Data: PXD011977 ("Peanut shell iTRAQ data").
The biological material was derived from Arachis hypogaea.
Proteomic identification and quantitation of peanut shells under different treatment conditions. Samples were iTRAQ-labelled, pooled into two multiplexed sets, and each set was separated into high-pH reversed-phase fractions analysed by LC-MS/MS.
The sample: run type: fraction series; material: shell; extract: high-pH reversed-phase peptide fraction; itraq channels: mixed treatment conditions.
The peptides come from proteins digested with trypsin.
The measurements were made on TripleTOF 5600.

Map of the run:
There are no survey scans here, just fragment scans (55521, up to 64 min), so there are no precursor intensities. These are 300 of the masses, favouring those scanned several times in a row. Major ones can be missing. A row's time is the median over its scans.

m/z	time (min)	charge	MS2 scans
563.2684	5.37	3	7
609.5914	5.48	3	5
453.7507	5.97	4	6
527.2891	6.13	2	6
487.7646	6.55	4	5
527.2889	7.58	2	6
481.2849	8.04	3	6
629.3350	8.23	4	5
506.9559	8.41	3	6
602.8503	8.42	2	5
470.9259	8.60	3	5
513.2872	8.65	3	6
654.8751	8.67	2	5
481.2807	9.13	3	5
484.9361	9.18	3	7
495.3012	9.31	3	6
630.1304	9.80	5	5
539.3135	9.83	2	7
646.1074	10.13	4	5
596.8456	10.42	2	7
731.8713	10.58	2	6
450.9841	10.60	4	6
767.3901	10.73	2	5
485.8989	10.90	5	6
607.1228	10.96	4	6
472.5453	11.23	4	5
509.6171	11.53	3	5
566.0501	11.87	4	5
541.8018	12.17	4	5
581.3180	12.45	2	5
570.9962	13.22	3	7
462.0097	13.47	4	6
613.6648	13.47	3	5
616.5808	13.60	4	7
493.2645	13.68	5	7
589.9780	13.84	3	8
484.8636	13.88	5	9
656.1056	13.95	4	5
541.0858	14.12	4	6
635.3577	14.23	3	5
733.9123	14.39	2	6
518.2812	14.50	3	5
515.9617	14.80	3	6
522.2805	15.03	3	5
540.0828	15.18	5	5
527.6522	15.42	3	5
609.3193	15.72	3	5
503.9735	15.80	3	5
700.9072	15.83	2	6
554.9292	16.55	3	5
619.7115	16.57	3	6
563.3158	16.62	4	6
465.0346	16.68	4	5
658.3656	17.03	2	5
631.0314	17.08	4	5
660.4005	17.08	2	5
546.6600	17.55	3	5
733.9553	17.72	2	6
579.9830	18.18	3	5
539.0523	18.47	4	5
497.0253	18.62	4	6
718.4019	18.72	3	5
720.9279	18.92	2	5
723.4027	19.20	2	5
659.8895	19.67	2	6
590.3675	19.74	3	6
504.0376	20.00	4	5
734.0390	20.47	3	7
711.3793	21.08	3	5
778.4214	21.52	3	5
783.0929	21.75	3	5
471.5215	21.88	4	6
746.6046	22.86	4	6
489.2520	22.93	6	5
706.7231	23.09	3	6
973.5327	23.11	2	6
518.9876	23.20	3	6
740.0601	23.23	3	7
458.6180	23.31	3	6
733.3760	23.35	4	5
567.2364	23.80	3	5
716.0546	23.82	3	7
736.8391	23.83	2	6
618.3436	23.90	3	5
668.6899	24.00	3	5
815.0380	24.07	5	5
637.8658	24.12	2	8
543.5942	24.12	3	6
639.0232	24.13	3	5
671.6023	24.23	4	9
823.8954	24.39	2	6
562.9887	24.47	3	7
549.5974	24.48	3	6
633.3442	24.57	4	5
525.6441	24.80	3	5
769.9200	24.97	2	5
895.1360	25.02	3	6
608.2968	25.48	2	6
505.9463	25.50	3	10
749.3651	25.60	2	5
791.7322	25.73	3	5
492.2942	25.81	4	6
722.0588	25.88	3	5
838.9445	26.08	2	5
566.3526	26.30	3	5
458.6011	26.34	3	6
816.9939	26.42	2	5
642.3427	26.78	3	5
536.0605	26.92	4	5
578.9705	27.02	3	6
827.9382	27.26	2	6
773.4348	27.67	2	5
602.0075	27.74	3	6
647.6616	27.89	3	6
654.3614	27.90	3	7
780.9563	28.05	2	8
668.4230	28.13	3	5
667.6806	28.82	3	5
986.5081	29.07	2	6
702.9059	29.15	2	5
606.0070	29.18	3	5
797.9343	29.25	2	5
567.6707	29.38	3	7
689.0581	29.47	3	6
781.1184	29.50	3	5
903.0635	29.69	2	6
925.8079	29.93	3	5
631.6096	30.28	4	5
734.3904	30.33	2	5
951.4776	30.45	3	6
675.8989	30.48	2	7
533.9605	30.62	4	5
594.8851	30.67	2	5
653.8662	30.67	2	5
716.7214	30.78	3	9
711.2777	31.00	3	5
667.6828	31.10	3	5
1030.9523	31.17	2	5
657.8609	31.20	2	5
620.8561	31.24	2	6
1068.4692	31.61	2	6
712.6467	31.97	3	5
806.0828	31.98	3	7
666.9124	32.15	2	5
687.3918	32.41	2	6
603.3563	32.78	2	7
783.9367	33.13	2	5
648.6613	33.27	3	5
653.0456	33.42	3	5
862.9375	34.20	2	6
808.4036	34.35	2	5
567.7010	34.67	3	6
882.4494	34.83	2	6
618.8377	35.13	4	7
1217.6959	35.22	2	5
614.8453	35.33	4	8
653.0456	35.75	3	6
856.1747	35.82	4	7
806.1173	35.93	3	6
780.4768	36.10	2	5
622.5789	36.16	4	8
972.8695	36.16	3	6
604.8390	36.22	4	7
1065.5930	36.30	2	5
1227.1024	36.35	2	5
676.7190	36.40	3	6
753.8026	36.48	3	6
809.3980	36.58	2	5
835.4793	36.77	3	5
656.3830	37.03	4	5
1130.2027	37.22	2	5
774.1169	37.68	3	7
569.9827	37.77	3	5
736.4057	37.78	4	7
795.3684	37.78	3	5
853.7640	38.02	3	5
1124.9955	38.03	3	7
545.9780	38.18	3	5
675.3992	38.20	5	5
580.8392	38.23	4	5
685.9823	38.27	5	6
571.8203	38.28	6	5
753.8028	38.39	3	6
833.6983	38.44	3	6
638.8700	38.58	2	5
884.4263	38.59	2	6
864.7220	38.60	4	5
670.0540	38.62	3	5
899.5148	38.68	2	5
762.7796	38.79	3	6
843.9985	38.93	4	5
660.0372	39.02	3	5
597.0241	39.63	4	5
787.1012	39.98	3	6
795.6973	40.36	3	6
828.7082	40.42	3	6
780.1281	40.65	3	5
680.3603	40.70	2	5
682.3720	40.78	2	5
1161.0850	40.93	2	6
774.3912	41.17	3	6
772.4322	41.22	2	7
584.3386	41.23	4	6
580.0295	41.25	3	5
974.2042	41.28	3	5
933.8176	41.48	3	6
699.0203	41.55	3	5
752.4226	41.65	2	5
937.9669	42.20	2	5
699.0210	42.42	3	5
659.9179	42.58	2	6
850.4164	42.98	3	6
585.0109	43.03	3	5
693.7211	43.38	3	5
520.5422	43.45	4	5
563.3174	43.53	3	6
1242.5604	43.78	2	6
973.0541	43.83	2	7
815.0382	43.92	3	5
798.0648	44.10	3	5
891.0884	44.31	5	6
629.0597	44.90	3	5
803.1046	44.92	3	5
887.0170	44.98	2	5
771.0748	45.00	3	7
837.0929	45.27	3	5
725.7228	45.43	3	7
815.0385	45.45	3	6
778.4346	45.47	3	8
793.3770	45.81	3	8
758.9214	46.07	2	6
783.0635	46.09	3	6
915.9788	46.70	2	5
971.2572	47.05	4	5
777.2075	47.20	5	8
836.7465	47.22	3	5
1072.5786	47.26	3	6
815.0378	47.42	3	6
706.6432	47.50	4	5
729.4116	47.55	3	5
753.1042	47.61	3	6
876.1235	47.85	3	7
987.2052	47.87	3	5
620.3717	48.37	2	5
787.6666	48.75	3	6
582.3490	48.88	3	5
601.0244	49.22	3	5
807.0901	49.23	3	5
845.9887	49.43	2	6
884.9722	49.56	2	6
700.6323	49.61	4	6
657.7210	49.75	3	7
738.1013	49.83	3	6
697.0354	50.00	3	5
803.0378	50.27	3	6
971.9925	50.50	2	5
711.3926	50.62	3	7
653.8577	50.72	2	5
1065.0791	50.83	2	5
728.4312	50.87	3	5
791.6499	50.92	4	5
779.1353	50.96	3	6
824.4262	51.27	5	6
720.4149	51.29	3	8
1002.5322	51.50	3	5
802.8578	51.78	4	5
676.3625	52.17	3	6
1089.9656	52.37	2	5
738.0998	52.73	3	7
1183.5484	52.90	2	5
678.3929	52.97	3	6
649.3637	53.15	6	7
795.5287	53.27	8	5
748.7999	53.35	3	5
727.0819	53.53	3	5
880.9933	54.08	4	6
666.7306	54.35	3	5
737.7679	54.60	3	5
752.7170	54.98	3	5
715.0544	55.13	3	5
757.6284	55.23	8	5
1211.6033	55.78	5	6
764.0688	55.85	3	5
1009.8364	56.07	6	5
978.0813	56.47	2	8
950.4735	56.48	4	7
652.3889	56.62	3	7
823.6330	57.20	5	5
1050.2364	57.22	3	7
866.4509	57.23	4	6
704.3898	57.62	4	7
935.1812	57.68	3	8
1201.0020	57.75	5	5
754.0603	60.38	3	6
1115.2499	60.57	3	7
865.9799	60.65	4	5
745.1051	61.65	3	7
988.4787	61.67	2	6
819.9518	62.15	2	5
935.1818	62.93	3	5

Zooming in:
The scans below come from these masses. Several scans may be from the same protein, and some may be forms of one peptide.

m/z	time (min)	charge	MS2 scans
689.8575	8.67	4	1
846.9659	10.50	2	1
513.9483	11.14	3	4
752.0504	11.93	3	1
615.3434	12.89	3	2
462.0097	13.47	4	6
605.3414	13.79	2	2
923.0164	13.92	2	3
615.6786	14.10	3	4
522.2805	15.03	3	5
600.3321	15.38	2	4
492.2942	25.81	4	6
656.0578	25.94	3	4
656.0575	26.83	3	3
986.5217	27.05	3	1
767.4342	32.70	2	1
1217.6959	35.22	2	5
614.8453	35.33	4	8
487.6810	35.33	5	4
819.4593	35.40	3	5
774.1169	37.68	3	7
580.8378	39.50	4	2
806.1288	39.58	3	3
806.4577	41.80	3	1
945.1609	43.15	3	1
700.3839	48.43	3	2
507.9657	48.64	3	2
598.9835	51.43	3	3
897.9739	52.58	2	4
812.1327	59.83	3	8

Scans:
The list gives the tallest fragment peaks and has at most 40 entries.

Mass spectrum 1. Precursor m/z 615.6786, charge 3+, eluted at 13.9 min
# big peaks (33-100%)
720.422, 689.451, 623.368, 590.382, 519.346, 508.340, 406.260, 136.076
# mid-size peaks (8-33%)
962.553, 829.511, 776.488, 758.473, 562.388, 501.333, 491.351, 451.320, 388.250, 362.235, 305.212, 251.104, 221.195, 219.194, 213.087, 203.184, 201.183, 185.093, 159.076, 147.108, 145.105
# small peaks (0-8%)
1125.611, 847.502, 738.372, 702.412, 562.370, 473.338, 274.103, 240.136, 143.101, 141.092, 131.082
Peak assignments:
* 451.320 = y1 +K[+304.2054]
* 508.340 = y2 +G
* 623.368 = y3 +D
* 720.422 = y4 +P
* 406.260 = b1 +[+304.2054]-T
* 519.346 = b2 +L
* 590.382 = b3 +A
* 689.451 = b4 +V
* 776.488 = b5 +S
* 962.553 = b7 +AN[+0.9840]
* 1125.611 = b8 +Y
* 702.412 = y4-H2O
* 501.333 = b2-H2O
* 758.473 = b5-H2O
* 829.511 = b6-H2O
* 491.351 = a2
* 562.388 = a3
* 131.082 = int. SA-CO
* 159.076 = int. SA
* 185.093 = int. PD-CO
* 213.087 = int. PD
* 274.103 = int. SAN[+0.9840]
* 136.076 = Imm-Y
* 305.212 = tag ion
Possible sequences:
- [+304.2054]-TLAVSAN[+0.9840]YPDGK[+304.2054] (0.99)
Source protein: a variant or close relative of Lectin (Ahy_B09g098987, A0A444XSL0)

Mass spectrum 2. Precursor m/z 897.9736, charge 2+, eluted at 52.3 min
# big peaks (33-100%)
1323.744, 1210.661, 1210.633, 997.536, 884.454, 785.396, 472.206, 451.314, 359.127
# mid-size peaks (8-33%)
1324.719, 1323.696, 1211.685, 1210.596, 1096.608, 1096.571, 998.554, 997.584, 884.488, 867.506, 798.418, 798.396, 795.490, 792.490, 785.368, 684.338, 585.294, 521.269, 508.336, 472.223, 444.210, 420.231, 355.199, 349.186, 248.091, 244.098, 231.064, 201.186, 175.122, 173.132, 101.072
Peak assignments:
* 175.122 = y1 +R
* 349.186 = y3 +SS
* 420.231 = y4 +A
* 521.269 = y5 +T
* 684.338 = y6 +Y
* 785.368 = y7 +T
* 884.454 = y8 +V
* 997.536 = y9 +L
* 1096.608 = y10 +V
* 1210.633 = y11 +N
* 1323.744 = y12 +L
* 231.064 = b2 +DD
* 359.127 = b3 +Q
* 472.206 = b4 +I
* 585.294 = b5 +L
* 798.396 = b7 +NV
* 444.210 = a4
* 101.072 = Imm-Q
Possible sequences:
- DDQILNVLVTYTASSR (0.99)
Source protein: Lectin (Ahy_B09g098987, A0A444XSL0)

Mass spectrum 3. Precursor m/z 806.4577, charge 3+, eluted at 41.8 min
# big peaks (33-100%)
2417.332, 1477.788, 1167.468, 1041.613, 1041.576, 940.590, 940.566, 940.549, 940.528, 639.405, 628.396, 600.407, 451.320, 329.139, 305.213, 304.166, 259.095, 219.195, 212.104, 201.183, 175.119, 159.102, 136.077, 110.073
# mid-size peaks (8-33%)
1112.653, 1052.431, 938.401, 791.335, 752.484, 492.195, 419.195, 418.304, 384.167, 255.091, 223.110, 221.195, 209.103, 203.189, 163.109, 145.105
Peak assignments:
* 175.119 = y1 +R
* 940.566 = y8
* 628.396 = b3 +[+304.2054]-N[-17.0265]LI
* 1041.576 = b7
* 1477.788 = b11
* 600.407 = a3
* 2417.332 = prec
* 110.073 = Imm-H
* 305.213 = tag ion
Possible sequences:
- [+304.2054]-N[-17.0265]LILQGDAHIDPNVLQLTR (0.35)
Source protein: Lectin (Ahy_B09g098987, A0A444XSL0), if the peptide is right

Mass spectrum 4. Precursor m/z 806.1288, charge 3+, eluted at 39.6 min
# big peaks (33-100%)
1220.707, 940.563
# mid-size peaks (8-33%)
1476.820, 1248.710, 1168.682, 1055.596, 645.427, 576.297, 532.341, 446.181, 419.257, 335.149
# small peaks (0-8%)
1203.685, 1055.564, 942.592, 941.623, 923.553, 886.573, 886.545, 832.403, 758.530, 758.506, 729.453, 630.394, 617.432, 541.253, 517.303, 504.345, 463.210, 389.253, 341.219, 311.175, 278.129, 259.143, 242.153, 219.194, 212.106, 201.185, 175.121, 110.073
Peak assignments:
* 175.121 = y1 +R
* 389.253 = y3 +LT
* 517.303 = y4 +Q
* 630.394 = y5 +L
* 729.453 = y6 +V
* 940.563 = y8 +PN
* 1055.596 = y9 +D
* 1168.682 = y10 +I
* 419.257 = b1 +[+304.2054]-N
* 532.341 = b2 +L
* 645.427 = b3 +I
* 758.506 = b4 +L
* 886.573 = b5 +Q
* 1248.710 = b9
* 1476.820 = b11 +ID
* 259.143 = y2-NH3
* 923.553 = y8-NH3
* 504.345 = a2
* 617.432 = a3
* 1220.707 = a9
* 212.106 = int. PN
* 242.153 = int. LQ
* 311.175 = int. PNV
* 341.219 = int. VLQ
* 110.073 = Imm-H
Possible sequences:
- [+304.2054]-NLILQGD[-18.0106]AHIDPNVLQLTR (0.85)
Source protein: Lectin (Ahy_B09g098987, A0A444XSL0)

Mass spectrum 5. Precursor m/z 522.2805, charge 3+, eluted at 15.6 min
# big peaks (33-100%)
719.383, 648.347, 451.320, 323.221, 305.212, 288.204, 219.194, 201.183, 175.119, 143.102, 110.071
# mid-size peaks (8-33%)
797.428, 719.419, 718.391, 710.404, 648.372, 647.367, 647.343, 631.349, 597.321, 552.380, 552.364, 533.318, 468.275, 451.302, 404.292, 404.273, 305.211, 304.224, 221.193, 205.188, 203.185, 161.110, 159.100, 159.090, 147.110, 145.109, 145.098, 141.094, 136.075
Peak assignments:
* 175.119 = y1 +R
* 288.204 = y2 +L
* 631.349 = y5 +EVD
* 468.275 = b1 +[+304.2054]-Y
* 597.321 = b2 +E
* 710.404 = b3 +L
* 797.428 = b4 +S
* 110.071 = Imm-H
* 136.075 = Imm-Y
* 305.212 = tag ion
Possible sequences:
- [+304.2054]-YELSHEVDLR (0.99)
Source protein: Lectin (Ahy_B09g098987, A0A444XSL0)

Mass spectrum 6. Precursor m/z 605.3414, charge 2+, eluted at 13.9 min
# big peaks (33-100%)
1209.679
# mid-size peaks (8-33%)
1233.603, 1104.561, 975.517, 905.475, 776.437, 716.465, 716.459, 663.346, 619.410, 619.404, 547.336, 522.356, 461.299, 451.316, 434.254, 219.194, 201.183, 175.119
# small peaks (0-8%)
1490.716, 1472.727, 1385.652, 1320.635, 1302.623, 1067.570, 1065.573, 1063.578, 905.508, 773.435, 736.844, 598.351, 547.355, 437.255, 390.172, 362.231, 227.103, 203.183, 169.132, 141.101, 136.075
Peak assignments:
* 175.119 = y1 +R
* 437.255 = y3 +YV
* 663.346 = y5 +PE
* 776.437 = y6 +L
* 434.254 = b1 +[+304.2054]-E
* 547.336 = b2 +L
* 773.435 = b4 +PE
* 1209.679 = prec
* 136.075 = Imm-Y
Possible sequences:
- [+304.2054]-ELPEYVR (0.98)
Source protein: Lectin (Ahy_B09g098987, A0A444XSL0)
Apparently also in the isolation window: [+304.2054]-GVHTFEEESTSPVPPAK[+304.2054]/4 at m/z 605.83, with y1 451.316, b2 461.299, y2 522.356, y3 619.410, y4 716.459, b6 975.517, b7 1104.561, b8 1233.603, b9 1320.635

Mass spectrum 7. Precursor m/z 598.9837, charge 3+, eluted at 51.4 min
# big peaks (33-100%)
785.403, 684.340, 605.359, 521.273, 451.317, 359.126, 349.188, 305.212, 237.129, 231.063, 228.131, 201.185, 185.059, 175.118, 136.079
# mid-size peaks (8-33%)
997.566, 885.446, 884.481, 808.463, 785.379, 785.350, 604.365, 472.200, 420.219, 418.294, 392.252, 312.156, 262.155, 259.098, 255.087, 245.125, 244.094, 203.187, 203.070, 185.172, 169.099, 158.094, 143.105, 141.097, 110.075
Same neutral mass as scan 2, in a different charge state. The peaks in common include scan 2's b2, b3, b4, y1, y3, y5, y6 and y7.
Peak assignments:
* 175.118 = y1 +R
* 262.155 = y2 +S
* 349.188 = y3 +S
* 420.219 = y4 +A
* 521.273 = y5 +T
* 684.340 = y6 +Y
* 785.379 = y7 +T
* 231.063 = b2 +DD
* 359.126 = b3 +Q
* 472.200 = b4 +I
* 158.094 = y1-NH3
* 245.125 = y2-NH3
* 203.070 = a2
* 136.079 = Imm-Y
Possible sequences:
- DDQILNVLVTYTASSR (0.99)
Source protein: Lectin (Ahy_B09g098987, A0A444XSL0)

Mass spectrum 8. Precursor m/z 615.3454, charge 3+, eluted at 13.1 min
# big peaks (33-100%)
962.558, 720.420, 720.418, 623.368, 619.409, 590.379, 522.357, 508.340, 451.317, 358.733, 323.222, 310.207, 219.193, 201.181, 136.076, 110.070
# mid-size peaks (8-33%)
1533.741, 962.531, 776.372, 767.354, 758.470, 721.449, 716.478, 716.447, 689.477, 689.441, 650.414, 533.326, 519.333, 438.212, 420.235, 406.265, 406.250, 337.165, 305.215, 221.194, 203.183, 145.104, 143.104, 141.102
Compared with scan 1, this peptide measures about 1.00 Da lighter. Recurring here: scan 1's b1, b3, b4, y1, y2, y3 and y4.
Peak assignments:
* 451.317 = y1 +K[+304.2054]
* 508.340 = y2 +G
* 623.368 = y3 +D
* 720.420 = y4 +P
* 406.265 = b1 +[+304.2054]-T
* 590.379 = b3 +LA
* 689.441 = b4 +V
* 758.470 = b5-H2O
* 136.076 = Imm-Y
* 305.215 = tag ion
Possible sequences:
- [+304.2054]-TLAVSANYPDGK[+304.2054] (0.90)
Source protein: a variant or close relative of Lectin (Ahy_B09g098987, A0A444XSL0)

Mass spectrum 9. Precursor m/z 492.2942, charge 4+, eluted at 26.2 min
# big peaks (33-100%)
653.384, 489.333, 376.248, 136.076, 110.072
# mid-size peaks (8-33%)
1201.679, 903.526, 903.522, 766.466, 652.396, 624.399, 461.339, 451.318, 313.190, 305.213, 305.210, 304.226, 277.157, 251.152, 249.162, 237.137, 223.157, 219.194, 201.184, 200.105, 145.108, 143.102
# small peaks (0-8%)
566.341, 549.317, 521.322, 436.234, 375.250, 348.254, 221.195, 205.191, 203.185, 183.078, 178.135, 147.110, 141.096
Peak assignments:
* 451.318 = y1 +K[+304.2054]
* 566.341 = y2 +D
* 653.384 = y3 +S
* 766.466 = y4 +L
* 903.522 = y5 +H
* 1201.679 = y8 +AQV
* 376.248 = b1 +[+304.2054]-A
* 489.333 = b2 +L
* 652.396 = b3 +Y
* 549.317 = y2-NH3
* 348.254 = a1
* 461.339 = a2
* 624.399 = a3
* 200.105 = int. AQ
* 223.157 = int. HL-CO
* 237.137 = int. VH
* 251.152 = int. HL
* 277.157 = int. LY
* 110.072 = Imm-H
* 136.076 = Imm-Y
* 305.213 = tag ion
Possible sequences:
- [+304.2054]-ALYLAQVHLSDK[+304.2054] (0.99)
Source protein: Lectin (Ahy_B09g098987, A0A444XSL0)

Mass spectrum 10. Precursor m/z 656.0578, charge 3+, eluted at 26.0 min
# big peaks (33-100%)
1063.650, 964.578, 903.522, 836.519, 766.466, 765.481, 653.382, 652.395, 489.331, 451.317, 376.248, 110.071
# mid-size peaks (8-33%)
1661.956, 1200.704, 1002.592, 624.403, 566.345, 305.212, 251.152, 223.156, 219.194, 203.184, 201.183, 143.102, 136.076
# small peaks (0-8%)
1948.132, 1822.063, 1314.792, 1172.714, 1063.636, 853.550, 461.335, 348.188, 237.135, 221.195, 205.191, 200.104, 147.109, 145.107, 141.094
Same neutral mass as scan 9, in a different charge state and at about the same time. Shared peaks include that scan's b1, b2, b3, y1, y2, y3, y4 and y5.
Peak assignments:
* 451.317 = y1 +K[+304.2054]
* 566.345 = y2 +D
* 653.382 = y3 +S
* 766.466 = y4 +L
* 903.522 = y5 +H
* 1002.592 = y6 +V
* 1314.792 = y9 +LAQ
* 376.248 = b1 +[+304.2054]-A
* 489.331 = b2 +L
* 652.395 = b3 +Y
* 765.481 = b4 +L
* 836.519 = b5 +A
* 964.578 = b6 +Q
* 1063.650 = b7 +V
* 1200.704 = b8 +H
* 461.335 = a2
* 624.403 = a3
* 1172.714 = a8
* 200.104 = int. AQ
* 223.156 = int. HL-CO
* 237.135 = int. VH
* 251.152 = int. HL
* 110.071 = Imm-H
* 136.076 = Imm-Y
* 305.212 = tag ion
Possible sequences:
- [+304.2054]-ALYLAQVHLSDK[+304.2054] (0.99)
Source protein: Lectin (Ahy_B09g098987, A0A444XSL0)

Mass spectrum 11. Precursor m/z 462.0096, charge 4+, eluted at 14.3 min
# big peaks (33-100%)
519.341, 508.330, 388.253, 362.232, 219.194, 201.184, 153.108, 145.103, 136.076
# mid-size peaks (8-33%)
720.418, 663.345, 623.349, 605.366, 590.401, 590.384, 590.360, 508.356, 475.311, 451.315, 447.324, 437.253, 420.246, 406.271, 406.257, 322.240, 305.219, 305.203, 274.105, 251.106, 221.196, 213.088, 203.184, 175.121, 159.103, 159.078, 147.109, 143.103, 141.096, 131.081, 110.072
The same neutral mass as scan 1, in a different charge state and at about the same time. Shared peaks include scan 1's b1, b2, b3, y1, y2 and y4.
Peak assignments:
* 451.315 = y1 +K[+304.2054]
* 508.330 = y2 +G
* 720.418 = y4 +PD
* 406.257 = b1 +[+304.2054]-T
* 519.341 = b2 +L
* 590.384 = b3 +A
* 136.076 = Imm-Y
Possible sequences:
- [+304.2054]-TLAVSAN[+0.9840]YPDGK[+304.2054] (0.85)
- [+304.2054]-TLAVSANYPDGK[+304.2054] selected as M+1 (0.10)
Source protein: a variant or close relative of Lectin (Ahy_B09g098987, A0A444XSL0)

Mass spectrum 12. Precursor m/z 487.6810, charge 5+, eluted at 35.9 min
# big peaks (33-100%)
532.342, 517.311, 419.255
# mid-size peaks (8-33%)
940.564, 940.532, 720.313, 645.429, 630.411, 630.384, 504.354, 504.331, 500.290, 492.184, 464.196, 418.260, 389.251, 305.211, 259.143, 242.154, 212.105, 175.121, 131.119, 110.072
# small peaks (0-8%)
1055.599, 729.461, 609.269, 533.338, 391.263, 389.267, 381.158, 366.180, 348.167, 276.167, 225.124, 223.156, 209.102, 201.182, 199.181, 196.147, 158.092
Against scan 4, this peptide measures about 18.00 Da heavier. Recurring here: that scan's b3, y1, y3, y4, y5, y6, y8 and y9.
Peak assignments:
* 175.121 = y1 +R
* 276.167 = y2 +T
* 389.251 = y3 +L
* 517.311 = y4 +Q
* 630.384 = y5 +L
* 729.461 = y6 +V
* 940.564 = y8 +PN
* 1055.599 = y9 +D
* 419.255 = b1 +[+304.2054]-N
* 532.342 = b2 +L
* 645.429 = b3 +I
* 158.092 = y1-NH3
* 259.143 = y2-NH3
* 500.290 = y4-NH3
* 391.263 = a1
* 504.354 = a2
* 212.105 = int. PN
* 366.180 = int. HID
* 110.072 = Imm-H
* 305.211 = tag ion
Possible sequences:
- [+304.2054]-NLILQGDAHIDPNVLQLTR (0.99)
Source protein: Lectin (Ahy_B09g098987, A0A444XSL0)

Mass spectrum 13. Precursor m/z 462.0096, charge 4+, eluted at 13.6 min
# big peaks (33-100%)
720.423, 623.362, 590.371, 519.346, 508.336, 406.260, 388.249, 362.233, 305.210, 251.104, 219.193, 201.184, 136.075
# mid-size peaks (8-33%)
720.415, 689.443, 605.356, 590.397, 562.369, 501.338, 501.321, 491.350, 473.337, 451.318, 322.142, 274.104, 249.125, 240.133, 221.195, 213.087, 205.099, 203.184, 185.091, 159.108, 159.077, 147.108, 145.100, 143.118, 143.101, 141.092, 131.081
The same precursor as scan 11. The peaks in common include scan 11's b1, b2, b3, y1, y2 and y4.
Peak assignments:
* 451.318 = y1 +K[+304.2054]
* 508.336 = y2 +G
* 623.362 = y3 +D
* 720.423 = y4 +P
* 406.260 = b1 +[+304.2054]-T
* 519.346 = b2 +L
* 590.371 = b3 +A
* 689.443 = b4 +V
* 605.356 = y3-H2O
* 501.338 = b2-H2O
* 491.350 = a2
* 131.081 = int. SA-CO
* 159.077 = int. SA
* 185.091 = int. PD-CO
* 213.087 = int. PD
* 274.104 = int. SAN[+0.9840]
* 136.075 = Imm-Y
* 305.210 = tag ion
Possible sequences:
- [+304.2054]-TLAVSAN[+0.9840]YPDGK[+304.2054] (0.85)
- [+304.2054]-TLAVSANYPDGK[+304.2054] selected as M+1 (0.10)
Source protein: a variant or close relative of Lectin (Ahy_B09g098987, A0A444XSL0)

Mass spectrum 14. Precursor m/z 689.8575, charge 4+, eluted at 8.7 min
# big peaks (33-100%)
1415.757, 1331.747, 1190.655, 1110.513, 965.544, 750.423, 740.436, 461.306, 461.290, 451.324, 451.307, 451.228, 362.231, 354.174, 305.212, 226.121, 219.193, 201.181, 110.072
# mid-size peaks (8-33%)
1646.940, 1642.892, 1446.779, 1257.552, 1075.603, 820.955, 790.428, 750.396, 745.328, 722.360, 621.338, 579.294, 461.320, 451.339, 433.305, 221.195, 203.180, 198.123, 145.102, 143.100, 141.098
Peak assignments:
* 451.324 = y1 +K[+304.2054]
* 1331.747 = y6
* 750.423 = y8++ +PA
* 1646.940 = y9 +F
* 362.231 = b1 +[+304.2054]-G
* 461.306 = b2 +V
* 621.338 = b3 +C[+57.0215]
* 750.396 = b4 +E
* 1110.513 = b8
* 1257.552 = b9 +F
* 433.305 = a2
Possible sequences:
- [+304.2054]-GVC[+57.0215]ETGSDFPASSC[+57.0215]NK[+304.2054]K[+304.2054] (0.90)
Source protein: Subtilisin-like protease SBT1.4 (Ahy_B09g095895, A0A444XH30)

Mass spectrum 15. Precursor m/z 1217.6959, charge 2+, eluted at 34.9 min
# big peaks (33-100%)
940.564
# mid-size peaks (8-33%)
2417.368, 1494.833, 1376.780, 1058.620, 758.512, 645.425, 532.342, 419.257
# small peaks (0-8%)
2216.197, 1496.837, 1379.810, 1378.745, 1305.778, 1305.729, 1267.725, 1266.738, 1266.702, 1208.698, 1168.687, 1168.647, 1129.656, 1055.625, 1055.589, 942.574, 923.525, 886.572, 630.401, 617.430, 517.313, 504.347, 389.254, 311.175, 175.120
The same neutral mass as scan 12, in a different charge state. Recurring here: that scan's b1, b2, b3, y1, y3, y4, y8 and y9.
Peak assignments:
* 175.120 = y1 +R
* 389.254 = y3 +LT
* 517.313 = y4 +Q
* 630.401 = y5 +L
* 940.564 = y8 +PNV
* 1055.589 = y9 +D
* 1168.687 = y10 +I
* 1305.729 = y11 +H
* 1376.780 = y12 +A
* 419.257 = b1 +[+304.2054]-N
* 532.342 = b2 +L
* 645.425 = b3 +I
* 758.512 = b4 +L
* 886.572 = b5 +Q
* 1058.620 = b7 +GD
* 1129.656 = b8 +A
* 1266.702 = b9 +H
* 1379.810 = b10 +I
* 1494.833 = b11 +D
* 923.525 = y8-NH3
* 504.347 = a2
* 617.430 = a3
* 1208.698 = prec-H2O++
* 311.175 = int. PNV
Possible sequences:
- [+304.2054]-NLILQGDAHIDPNVLQLTR (0.99)
Source protein: Lectin (Ahy_B09g098987, A0A444XSL0)

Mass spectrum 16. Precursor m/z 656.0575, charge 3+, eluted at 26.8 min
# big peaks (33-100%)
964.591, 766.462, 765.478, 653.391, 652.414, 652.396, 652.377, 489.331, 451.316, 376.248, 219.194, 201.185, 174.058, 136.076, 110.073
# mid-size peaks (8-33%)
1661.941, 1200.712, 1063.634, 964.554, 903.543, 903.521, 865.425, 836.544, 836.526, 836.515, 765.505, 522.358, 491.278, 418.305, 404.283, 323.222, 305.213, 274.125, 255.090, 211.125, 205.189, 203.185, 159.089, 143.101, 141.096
Same precursor as scan 10. Recurring here: scan 10's b3, b4, b5, b7, b8, y1, y4 and y5.
Peak assignments:
* 451.316 = y1 +K[+304.2054]
* 766.462 = y4 +LSD
* 903.521 = y5 +H
* 376.248 = b1 +[+304.2054]-A
* 489.331 = b2 +L
* 652.396 = b3 +Y
* 765.478 = b4 +L
* 836.515 = b5 +A
* 1063.634 = b7 +QV
* 1200.712 = b8 +H
* 110.073 = Imm-H
* 136.076 = Imm-Y
* 305.213 = tag ion
Possible sequences:
- [+304.2054]-ALYLAQVHLSDK[+304.2054] (0.99)
Source protein: Lectin (Ahy_B09g098987, A0A444XSL0)

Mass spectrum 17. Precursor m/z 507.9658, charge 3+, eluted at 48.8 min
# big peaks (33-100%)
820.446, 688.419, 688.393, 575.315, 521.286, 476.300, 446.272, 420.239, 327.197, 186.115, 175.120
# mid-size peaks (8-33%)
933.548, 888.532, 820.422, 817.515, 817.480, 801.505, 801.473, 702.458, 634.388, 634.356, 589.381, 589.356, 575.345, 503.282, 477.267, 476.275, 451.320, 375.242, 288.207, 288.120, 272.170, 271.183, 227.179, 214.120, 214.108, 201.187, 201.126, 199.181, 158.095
Peak assignments:
* 175.120 = y1 +R
* 288.207 = y2 +I
* 375.242 = y3 +S
* 476.275 = y4 +T
* 589.356 = y5 +I
* 702.458 = y6 +I
* 817.480 = y7 +D
* 888.532 = y8 +A
* 420.239 = b1 +[+304.2054]-D
* 521.286 = b2 +T
* 820.446 = b5 +IAD
* 158.095 = y1-NH3
* 271.183 = y2-NH3
* 503.282 = b2-H2O
Possible sequences:
- [+304.2054]-DTIADIITSIR (0.99)
Source protein: Large ribosomal subunit protein uL14c (Ahy_B05g077921, A0A444Z5W7)

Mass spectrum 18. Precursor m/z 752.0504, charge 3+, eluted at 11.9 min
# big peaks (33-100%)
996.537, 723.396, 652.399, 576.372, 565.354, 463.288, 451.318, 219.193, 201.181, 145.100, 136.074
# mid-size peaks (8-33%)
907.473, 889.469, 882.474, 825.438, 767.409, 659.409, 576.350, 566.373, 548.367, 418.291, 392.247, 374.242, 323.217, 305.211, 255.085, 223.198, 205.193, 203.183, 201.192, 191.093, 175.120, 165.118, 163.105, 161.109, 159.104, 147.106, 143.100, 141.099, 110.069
Peak assignments:
* 451.318 = y1 +K[+304.2054]
* 565.354 = y3 +GG
* 652.399 = y4 +S
* 767.409 = y5 +N[+0.9840]
* 392.247 = b1 +[+304.2054]-S
* 463.288 = b2 +A
* 576.372 = b3 +L
* 723.396 = b4 +M[+15.9949]
* 996.537 = b7 +TTA
* 659.409 = b4-CH4SO
* 907.473 = b6-H2O
* 548.367 = a3
* 136.074 = Imm-Y
Possible sequences:
- [+304.2054]-SALM[+15.9949]TTAYNVDN[+0.9840]SGGK[+304.2054] (0.85)
- [+304.2054]-SALM[+15.9949]TTAYN[+0.9840]VDNSGGK[+304.2054] (0.15)
Source protein: Subtilisin-like protease SBT1.4 (Ahy_B09g095895, A0A444XH30)

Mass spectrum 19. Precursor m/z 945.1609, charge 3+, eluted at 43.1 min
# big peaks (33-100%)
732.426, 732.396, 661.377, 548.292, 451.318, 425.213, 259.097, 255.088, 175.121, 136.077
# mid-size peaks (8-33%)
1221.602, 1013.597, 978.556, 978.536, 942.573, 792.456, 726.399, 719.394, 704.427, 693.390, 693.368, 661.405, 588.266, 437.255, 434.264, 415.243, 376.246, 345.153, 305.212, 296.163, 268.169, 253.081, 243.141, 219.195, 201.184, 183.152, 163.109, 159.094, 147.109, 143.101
Peak assignments:
* 175.121 = y1 +R
* 437.255 = y3 +YV
* 693.368 = y5 +QQ
* 792.456 = y6 +V
* 978.536 = y7 +W
* 434.264 = b1 +[+304.2054]-E
* 548.292 = b2 +N
* 661.377 = b3 +L
* 732.426 = b4 +A
* 942.573 = b6 +PL
* 1013.597 = b7 +A
* 704.427 = a4
* 136.077 = Imm-Y
* 159.094 = Imm-W
* 305.212 = tag ion
Possible sequences:
- [+304.2054]-ENLAPLAATQDNANQWVQQYVR (0.90)
Source protein: a variant or close relative of glucan endo-1,3-beta-D-glucosidase (Ahy_B06g080309, A0A444YHM1)

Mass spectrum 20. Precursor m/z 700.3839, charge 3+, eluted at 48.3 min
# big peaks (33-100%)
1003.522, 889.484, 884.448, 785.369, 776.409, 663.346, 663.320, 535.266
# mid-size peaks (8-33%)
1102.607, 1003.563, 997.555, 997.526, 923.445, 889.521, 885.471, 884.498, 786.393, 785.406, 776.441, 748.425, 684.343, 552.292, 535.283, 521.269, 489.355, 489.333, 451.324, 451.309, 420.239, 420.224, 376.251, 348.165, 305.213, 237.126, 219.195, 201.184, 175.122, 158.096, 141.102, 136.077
Compared with scan 2, the neutral mass is about 304.20 Da heavier. Recurring here: scan 2's y1, y4, y5, y6, y7, y8 and y9. Shifted by that mass: scan 2's b2 to 535.266, b3 to 663.320, b4 to 776.409, b5 to 889.484, b7 to 1102.607.
Peak assignments:
* 175.122 = y1 +R
* 420.224 = y4 +ASS
* 521.269 = y5 +T
* 684.343 = y6 +Y
* 785.369 = y7 +T
* 884.448 = y8 +V
* 997.526 = y9 +L
* 420.239 = b1 +[+304.2054]-D
* 535.266 = b2 +D
* 663.320 = b3 +Q
* 776.409 = b4 +I
* 889.484 = b5 +L
* 1003.522 = b6 +N
* 1102.607 = b7 +V
* 136.077 = Imm-Y
* 305.213 = tag ion
Possible sequences:
- [+304.2054]-DDQILNVLVTYTASSR (0.99)
Source protein: Lectin (Ahy_B09g098987, A0A444XSL0)

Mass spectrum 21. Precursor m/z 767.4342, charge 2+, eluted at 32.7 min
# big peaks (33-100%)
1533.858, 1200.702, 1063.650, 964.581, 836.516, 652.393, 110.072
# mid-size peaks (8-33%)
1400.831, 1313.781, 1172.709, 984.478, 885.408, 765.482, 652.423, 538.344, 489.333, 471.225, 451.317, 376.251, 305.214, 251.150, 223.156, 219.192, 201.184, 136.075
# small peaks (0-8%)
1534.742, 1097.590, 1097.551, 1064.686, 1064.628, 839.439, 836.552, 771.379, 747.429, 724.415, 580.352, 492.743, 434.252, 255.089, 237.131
Relative to scan 9, the neutral mass is about 432.29 Da lighter. Recurring here: that scan's b1, b2 and b3. Moved by the same mass: that scan's y5 to 471.225 (y4 here).
Peak assignments:
* 471.225 = y4
* 376.251 = b1 +[+304.2054]-A
* 489.333 = b2 +L
* 652.393 = b3 +Y
* 765.482 = b4 +L
* 836.516 = b5 +A
* 964.581 = b6 +Q
* 1063.650 = b7 +V
* 1200.702 = b8 +H
* 1313.781 = b9 +L
* 1400.831 = b10 +S
* 1172.709 = a8
* 1533.858 = prec
* 223.156 = int. HL-CO
* 251.150 = int. HL
* 110.072 = Imm-H
* 136.075 = Imm-Y
* 305.214 = tag ion
Possible sequences:
- [+304.2054]-ALYLAQVHLSD (0.99)
Source protein: Lectin (Ahy_B09g098987, A0A444XSL0)

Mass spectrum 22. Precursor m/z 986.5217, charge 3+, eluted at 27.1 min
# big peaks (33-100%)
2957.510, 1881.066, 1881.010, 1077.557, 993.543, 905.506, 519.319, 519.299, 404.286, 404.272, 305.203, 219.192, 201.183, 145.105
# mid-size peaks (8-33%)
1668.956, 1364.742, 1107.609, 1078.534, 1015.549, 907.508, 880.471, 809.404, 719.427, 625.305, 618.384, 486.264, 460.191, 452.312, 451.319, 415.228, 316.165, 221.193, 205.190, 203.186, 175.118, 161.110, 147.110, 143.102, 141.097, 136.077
Peak assignments:
* 175.118 = y1 +R
* 625.305 = y5
* 809.404 = y7 +LA
* 880.471 = y8 +A
* 993.543 = y9 +I
* 1668.956 = y12 +K[+304.2054]EN
* 1881.010 = y14 +PD
* 404.286 = b1 +[+304.2054]-V
* 519.299 = b2 +D
* 618.384 = b3 +V
* 719.427 = b4 +T
* 905.506 = b6 +AD
* 1077.557 = b8 +GD
Possible sequences:
- [+304.2054]-VDVTADGDPDK[+304.2054]ENIALASFSER (0.90)
Source protein: Protein WEAK CHLOROPLAST MOVEMENT UNDER BLUE LIGHT 1 (Ahy_A08g037902, A0A445BS41)

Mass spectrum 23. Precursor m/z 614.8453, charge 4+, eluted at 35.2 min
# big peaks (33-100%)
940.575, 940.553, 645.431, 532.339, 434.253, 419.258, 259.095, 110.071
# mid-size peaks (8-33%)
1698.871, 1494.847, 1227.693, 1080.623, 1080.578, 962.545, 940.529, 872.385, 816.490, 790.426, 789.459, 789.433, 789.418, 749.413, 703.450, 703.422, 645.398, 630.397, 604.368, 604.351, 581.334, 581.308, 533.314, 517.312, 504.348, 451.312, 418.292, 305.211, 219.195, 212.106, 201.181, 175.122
Peak assignments:
* 175.122 = y1 +R
* 517.312 = y4 +QLT
* 630.397 = y5 +L
* 940.553 = y8 +PNV
* 1698.871 = y15
* 419.258 = b1 +[+304.2054]-N
* 532.339 = b2 +L
* 645.431 = b3 +I
* 504.348 = a2
* 212.106 = int. PN
* 110.071 = Imm-H
Possible sequences:
- [+304.2054]-NLILQGDAHIDPNVLQLTR, carrying a sodium ion in place of a proton (+21.982 Da) at an undetermined site (0.40)
Source protein: Lectin (Ahy_B09g098987, A0A444XSL0), if the peptide is right

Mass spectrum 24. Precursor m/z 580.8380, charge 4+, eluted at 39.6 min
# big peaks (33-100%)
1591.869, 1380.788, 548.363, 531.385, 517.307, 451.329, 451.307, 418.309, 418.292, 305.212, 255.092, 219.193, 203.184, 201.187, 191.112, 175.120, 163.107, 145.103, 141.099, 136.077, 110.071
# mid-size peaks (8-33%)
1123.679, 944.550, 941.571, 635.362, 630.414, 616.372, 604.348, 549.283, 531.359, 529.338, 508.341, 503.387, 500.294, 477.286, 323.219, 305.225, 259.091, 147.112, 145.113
Against scan 12, the neutral mass is about 114.05 Da lighter. The peaks in common include scan 12's y1 and y4. Moved by the same mass: scan 12's b2 to 418.292 (b1 here), b3 to 531.385 (b2 here).
Peak assignments:
* 175.120 = y1 +R
* 517.307 = y4 +QLT
* 418.292 = b1 +[+304.2054]-L
* 531.385 = b2 +I
* 1380.788 = b10
* 1591.869 = b12 +PN
* 503.387 = a2
* 110.071 = Imm-H
* 305.212 = tag ion
Possible sequences:
- [+304.2054]-LILQGDAHIDPNVLQLTR (0.55)
Source protein: Lectin (Ahy_B09g098987, A0A444XSL0), if the peptide is right

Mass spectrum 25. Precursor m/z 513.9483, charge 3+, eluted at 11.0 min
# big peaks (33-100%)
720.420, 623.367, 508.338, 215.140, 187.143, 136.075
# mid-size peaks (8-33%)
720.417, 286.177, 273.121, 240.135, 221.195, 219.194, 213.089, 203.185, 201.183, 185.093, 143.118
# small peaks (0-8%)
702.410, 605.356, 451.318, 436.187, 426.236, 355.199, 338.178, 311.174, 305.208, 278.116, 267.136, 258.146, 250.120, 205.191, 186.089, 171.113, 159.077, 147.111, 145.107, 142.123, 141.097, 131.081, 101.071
Compared with scan 8, the neutral mass is about 304.19 Da lighter. Recurring here: scan 8's y1, y2, y3 and y4.
Peak assignments:
* 451.318 = y1 +K[+304.2054]
* 508.338 = y2 +G
* 623.367 = y3 +D
* 720.420 = y4 +P
* 215.140 = b2 +TL
* 286.177 = b3 +A
* 605.356 = y3-H2O
* 702.410 = y4-H2O
* 187.143 = a2
* 131.081 = int. SA-CO
* 143.118 = int. AV-CO
* 159.077 = int. SA
* 171.113 = int. AV
* 185.093 = int. PD-CO
* 186.089 = int. AN
* 213.089 = int. PD
* 240.135 = int. AVS-H2O
* 250.120 = int. NY-CO
* 258.146 = int. AVS
* 273.121 = int. SAN
* 278.116 = int. NY
* 136.075 = Imm-Y
Possible sequences:
- TLAVSANYPDGK[+304.2054] (0.99)
Source protein: a variant or close relative of Lectin (Ahy_B09g098987, A0A444XSL0)

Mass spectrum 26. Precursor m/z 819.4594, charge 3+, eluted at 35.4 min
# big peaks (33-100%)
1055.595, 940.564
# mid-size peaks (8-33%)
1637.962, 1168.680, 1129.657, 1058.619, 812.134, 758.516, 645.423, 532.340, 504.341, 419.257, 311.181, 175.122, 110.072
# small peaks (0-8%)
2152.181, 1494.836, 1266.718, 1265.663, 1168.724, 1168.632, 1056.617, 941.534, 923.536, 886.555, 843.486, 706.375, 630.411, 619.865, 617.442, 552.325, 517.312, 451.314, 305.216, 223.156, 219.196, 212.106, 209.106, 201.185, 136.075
Peak assignments: -
Possible sequences: unassigned

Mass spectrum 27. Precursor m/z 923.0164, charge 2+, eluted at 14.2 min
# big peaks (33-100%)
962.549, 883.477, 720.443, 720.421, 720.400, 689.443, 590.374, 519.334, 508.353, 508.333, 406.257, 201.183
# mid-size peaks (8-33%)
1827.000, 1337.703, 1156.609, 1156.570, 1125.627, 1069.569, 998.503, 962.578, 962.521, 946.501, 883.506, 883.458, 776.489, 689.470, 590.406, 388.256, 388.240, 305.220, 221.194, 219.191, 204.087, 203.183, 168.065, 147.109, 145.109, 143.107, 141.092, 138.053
The same neutral mass as scan 1, at another charge and at about the same time. Shared peaks include scan 1's b2, b3, b4, b5, b7, b8, y2 and y4.
Peak assignments:
* 508.333 = y2 +GK[+304.2054]
* 720.421 = y4 +PD
* 883.477 = y5 +Y
* 998.503 = y6 +N[+0.9840]
* 1156.570 = y8 +SA
* 720.400 = y11++ +LAV
* 406.257 = b1 +[+304.2054]-T
* 519.334 = b2 +L
* 590.374 = b3 +A
* 689.443 = b4 +V
* 776.489 = b5 +S
* 962.549 = b7 +AN[+0.9840]
* 1125.627 = b8 +Y
* 1337.703 = b10 +PD
Possible sequences:
- [+304.2054]-TLAVSAN[+0.9840]YPDGK[+304.2054] (0.99)
Source protein: a variant or close relative of Lectin (Ahy_B09g098987, A0A444XSL0)

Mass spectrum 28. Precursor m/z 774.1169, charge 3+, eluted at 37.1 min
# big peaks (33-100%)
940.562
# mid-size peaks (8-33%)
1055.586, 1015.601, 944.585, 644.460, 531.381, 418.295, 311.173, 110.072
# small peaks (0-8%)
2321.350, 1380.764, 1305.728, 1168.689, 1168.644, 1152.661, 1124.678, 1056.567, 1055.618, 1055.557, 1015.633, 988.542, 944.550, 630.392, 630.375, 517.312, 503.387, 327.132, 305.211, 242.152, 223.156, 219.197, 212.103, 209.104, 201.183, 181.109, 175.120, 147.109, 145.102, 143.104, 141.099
Against scan 12, the neutral mass is about 114.04 Da lighter. Recurring here: scan 12's y1, y4, y5, y8 and y9. Shifted by that mass: that scan's b2 to 418.295 (b1 here), b3 to 531.381 (b2 here).
Peak assignments:
* 175.120 = y1 +R
* 517.312 = y4 +QLT
* 630.392 = y5 +L
* 940.562 = y8 +PNV
* 1055.586 = y9 +D
* 1168.689 = y10 +I
* 1305.728 = y11 +H
* 418.295 = b1 +[+304.2054]-L
* 531.381 = b2 +I
* 644.460 = b3 +L
* 944.585 = b6 +QGD
* 1015.601 = b7 +A
* 1152.661 = b8 +H
* 1380.764 = b10 +ID
* 503.387 = a2
* 1124.678 = a8
* 181.109 = int. AH-CO
* 209.104 = int. AH
* 212.103 = int. PN
* 242.152 = int. LQ
* 311.173 = int. PNV
* 327.132 = int. DPN
* 110.072 = Imm-H
* 305.211 = tag ion
Possible sequences:
- [+304.2054]-LILQGDAHIDPNVLQLTR (0.99)
Source protein: Lectin (Ahy_B09g098987, A0A444XSL0)

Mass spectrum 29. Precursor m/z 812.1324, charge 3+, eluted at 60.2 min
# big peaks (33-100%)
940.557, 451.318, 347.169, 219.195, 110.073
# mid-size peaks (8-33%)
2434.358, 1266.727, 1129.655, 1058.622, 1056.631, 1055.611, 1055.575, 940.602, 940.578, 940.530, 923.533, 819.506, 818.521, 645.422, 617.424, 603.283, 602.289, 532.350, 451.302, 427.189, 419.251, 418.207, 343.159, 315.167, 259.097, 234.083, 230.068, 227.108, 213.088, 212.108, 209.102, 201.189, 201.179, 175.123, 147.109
Same neutral mass as scan 15, at another charge, but 25 min later. Shared peaks include scan 15's b1, b2, b3, b7, b8, b9, y8 and y9.
Peak assignments:
* 940.557 = y8
* 1055.575 = y9 +D
* 419.251 = b1 +[+304.2054]-N
* 532.350 = b2 +L
* 645.422 = b3 +I
* 1058.622 = b7
* 1129.655 = b8 +A
* 1266.727 = b9 +H
* 923.533 = y8-NH3
* 617.424 = a3
* 110.073 = Imm-H
Possible sequences:
- [+304.2054]-NLILQGDAHIDPNVLQLTR (0.90)
Source protein: Lectin (Ahy_B09g098987, A0A444XSL0)

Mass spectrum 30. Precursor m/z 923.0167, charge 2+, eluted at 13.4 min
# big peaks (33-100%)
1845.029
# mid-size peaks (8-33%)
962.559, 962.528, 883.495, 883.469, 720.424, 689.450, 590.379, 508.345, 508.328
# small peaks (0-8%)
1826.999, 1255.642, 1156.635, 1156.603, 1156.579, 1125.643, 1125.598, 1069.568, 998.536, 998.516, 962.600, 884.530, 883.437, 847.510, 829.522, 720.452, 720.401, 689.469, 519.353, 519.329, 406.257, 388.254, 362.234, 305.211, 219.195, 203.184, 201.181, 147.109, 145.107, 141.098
The same precursor as scan 27. Shared peaks include scan 27's b4, b7, y2, y4, y5, y6, y8 and y11++.
Peak assignments:
* 508.345 = y2 +GK[+304.2054]
* 720.424 = y4 +PD
* 883.495 = y5 +Y
* 998.516 = y6 +N[+0.9840]
* 1156.579 = y8 +SA
* 1255.642 = y9 +V
* 720.401 = y11++ +LA
* 406.257 = b1 +[+304.2054]-T
* 519.353 = b2 +L
* 590.379 = b3 +A
* 689.450 = b4 +V
* 847.510 = b6 +SA
* 962.559 = b7 +N[+0.9840]
* 1125.598 = b8 +Y
* 829.522 = b6-H2O
* 1845.029 = prec
* 305.211 = tag ion
Possible sequences:
- [+304.2054]-TLAVSAN[+0.9840]YPDGK[+304.2054] (0.99)
Source protein: a variant or close relative of Lectin (Ahy_B09g098987, A0A444XSL0)

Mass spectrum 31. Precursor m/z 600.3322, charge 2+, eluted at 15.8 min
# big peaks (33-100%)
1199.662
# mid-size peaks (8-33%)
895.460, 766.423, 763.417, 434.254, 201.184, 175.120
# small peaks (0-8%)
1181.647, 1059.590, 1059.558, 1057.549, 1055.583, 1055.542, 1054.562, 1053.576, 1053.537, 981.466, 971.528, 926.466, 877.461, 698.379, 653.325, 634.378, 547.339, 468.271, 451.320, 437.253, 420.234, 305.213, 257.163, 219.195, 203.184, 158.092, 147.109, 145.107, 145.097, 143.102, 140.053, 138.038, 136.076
Peak assignments:
* 175.120 = y1 +R
* 437.253 = y3 +YV
* 653.325 = y5 +SE
* 766.423 = y6 +L
* 434.254 = b1 +[+304.2054]-E
* 547.339 = b2 +L
* 634.378 = b3 +S
* 763.417 = b4 +E
* 926.466 = b5 +Y
* 158.092 = y1-NH3
* 257.163 = y2-NH3
* 1199.662 = prec
* 136.076 = Imm-Y
* 305.213 = tag ion
Possible sequences:
- [+304.2054]-ELSEYVR (0.99)
Source protein: a variant or close relative of Lectin (Ahy_B09g098987, A0A444XSL0)

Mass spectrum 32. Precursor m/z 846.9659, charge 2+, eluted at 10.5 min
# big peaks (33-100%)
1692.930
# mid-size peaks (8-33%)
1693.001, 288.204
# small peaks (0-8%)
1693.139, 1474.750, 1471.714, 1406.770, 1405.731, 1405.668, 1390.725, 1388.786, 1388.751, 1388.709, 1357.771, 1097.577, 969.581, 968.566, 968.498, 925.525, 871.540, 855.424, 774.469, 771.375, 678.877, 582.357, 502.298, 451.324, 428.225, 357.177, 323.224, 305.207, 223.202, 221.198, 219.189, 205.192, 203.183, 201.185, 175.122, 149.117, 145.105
Compared with scan 5, this peptide measures about 128.10 Da heavier. Shared peaks include scan 5's y1 and y2. Shifted by that mass: that scan's b4 to 925.525 (b5 here).
Peak assignments:
* 175.122 = y1 +R
* 288.204 = y2 +L
* 502.298 = y4 +VD
* 855.424 = y7 +SHE
* 428.225 = y7++
* 968.498 = y8 +L
* 1097.577 = y9 +E
* 925.525 = b5
* 1405.731 = b9
* 1388.709 = b9-NH3
* 1692.930 = prec
Possible sequences:
- K[+304.2054]YELSHEVDLR (0.55)
- [+304.2054]-KYELSHEVDLR (0.30)
Source protein: Lectin (Ahy_B09g098987, A0A444XSL0)

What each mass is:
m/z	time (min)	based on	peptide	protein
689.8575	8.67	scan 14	[+304.2054]-GVC[+57.0215]ETGSDFPASSC[+57.0215]NK[+304.2054]K[+304.2054]	Subtilisin-like protease SBT1.4 (A0A444XH30)
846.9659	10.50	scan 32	K[+304.2054]YELSHEVDLR (site uncertain)	Lectin (A0A444XSL0)
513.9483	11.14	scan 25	TLAVSANYPDGK[+304.2054]	a variant or close relative of Lectin (A0A444XSL0)
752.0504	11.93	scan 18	[+304.2054]-SALM[+15.9949]TTAYNVDN[+0.9840]SGGK[+304.2054] (site uncertain)	Subtilisin-like protease SBT1.4 (A0A444XH30)
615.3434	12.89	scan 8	[+304.2054]-TLAVSANYPDGK[+304.2054]	a variant or close relative of Lectin (A0A444XSL0)
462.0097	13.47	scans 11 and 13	[+304.2054]-TLAVSAN[+0.9840]YPDGK[+304.2054]	a variant or close relative of Lectin (A0A444XSL0)
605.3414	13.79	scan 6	[+304.2054]-ELPEYVR	Lectin (A0A444XSL0)
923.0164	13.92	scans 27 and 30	[+304.2054]-TLAVSAN[+0.9840]YPDGK[+304.2054]	a variant or close relative of Lectin (A0A444XSL0)
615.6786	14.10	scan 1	[+304.2054]-TLAVSAN[+0.9840]YPDGK[+304.2054]	a variant or close relative of Lectin (A0A444XSL0)
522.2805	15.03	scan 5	[+304.2054]-YELSHEVDLR	Lectin (A0A444XSL0)
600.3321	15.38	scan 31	[+304.2054]-ELSEYVR	a variant or close relative of Lectin (A0A444XSL0)
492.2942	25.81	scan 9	[+304.2054]-ALYLAQVHLSDK[+304.2054]	Lectin (A0A444XSL0)
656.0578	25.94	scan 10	[+304.2054]-ALYLAQVHLSDK[+304.2054]	Lectin (A0A444XSL0)
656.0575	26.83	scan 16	[+304.2054]-ALYLAQVHLSDK[+304.2054]	Lectin (A0A444XSL0)
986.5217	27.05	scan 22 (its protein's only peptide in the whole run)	[+304.2054]-VDVTADGDPDK[+304.2054]ENIALASFSER	Protein WEAK CHLOROPLAST MOVEMENT UNDER BLUE LIGHT 1 (A0A445BS41) (rests on one peptide)
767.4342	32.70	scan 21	[+304.2054]-ALYLAQVHLSD	Lectin (A0A444XSL0)
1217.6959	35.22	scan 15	[+304.2054]-NLILQGDAHIDPNVLQLTR	Lectin (A0A444XSL0)
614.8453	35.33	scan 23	[+304.2054]-NLILQGDAHIDPNVLQLTR + a sodium ion in place of a proton (+21.982 Da) (site open) (only a guess)	Lectin (A0A444XSL0), if the peptide is right
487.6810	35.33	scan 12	[+304.2054]-NLILQGDAHIDPNVLQLTR	Lectin (A0A444XSL0)
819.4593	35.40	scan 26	unknown	-
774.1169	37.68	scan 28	[+304.2054]-LILQGDAHIDPNVLQLTR	Lectin (A0A444XSL0)
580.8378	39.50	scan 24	[+304.2054]-LILQGDAHIDPNVLQLTR (uncertain)	Lectin (A0A444XSL0), if the peptide is right
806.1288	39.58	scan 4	[+304.2054]-NLILQGD[-18.0106]AHIDPNVLQLTR	Lectin (A0A444XSL0)
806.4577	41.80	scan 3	[+304.2054]-N[-17.0265]LILQGDAHIDPNVLQLTR (only a guess)	Lectin (A0A444XSL0), if the peptide is right
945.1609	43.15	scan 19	[+304.2054]-ENLAPLAATQDNANQWVQQYVR	a variant or close relative of glucan endo-1,3-beta-D-glucosidase (A0A444YHM1)
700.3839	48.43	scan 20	[+304.2054]-DDQILNVLVTYTASSR	Lectin (A0A444XSL0)
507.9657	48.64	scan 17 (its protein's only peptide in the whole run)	[+304.2054]-DTIADIITSIR	Large ribosomal subunit protein uL14c (A0A444Z5W7) (rests on one peptide)
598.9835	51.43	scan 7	DDQILNVLVTYTASSR	Lectin (A0A444XSL0)
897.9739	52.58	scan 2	DDQILNVLVTYTASSR	Lectin (A0A444XSL0)
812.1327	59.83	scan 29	[+304.2054]-NLILQGDAHIDPNVLQLTR	Lectin (A0A444XSL0)

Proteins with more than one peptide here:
- Scans 1, 2, 4, 5, 6, 7, 8, 9, 10, 11, 12, 13, 15, 16, 20, 21, 25, 27, 28, 29, 30, 31 and 32: 10 peptides of Lectin (Ahy_B09g098987, A0A444XSL0) or of its close relatives. Scans 3, 23 and 24 may belong here too.
- Scans 14 and 18: 2 peptides of Subtilisin-like protease SBT1.4 (Ahy_B09g095895, A0A444XH30). These scans cover residues 173-189 and 579-594 of its 783 residues.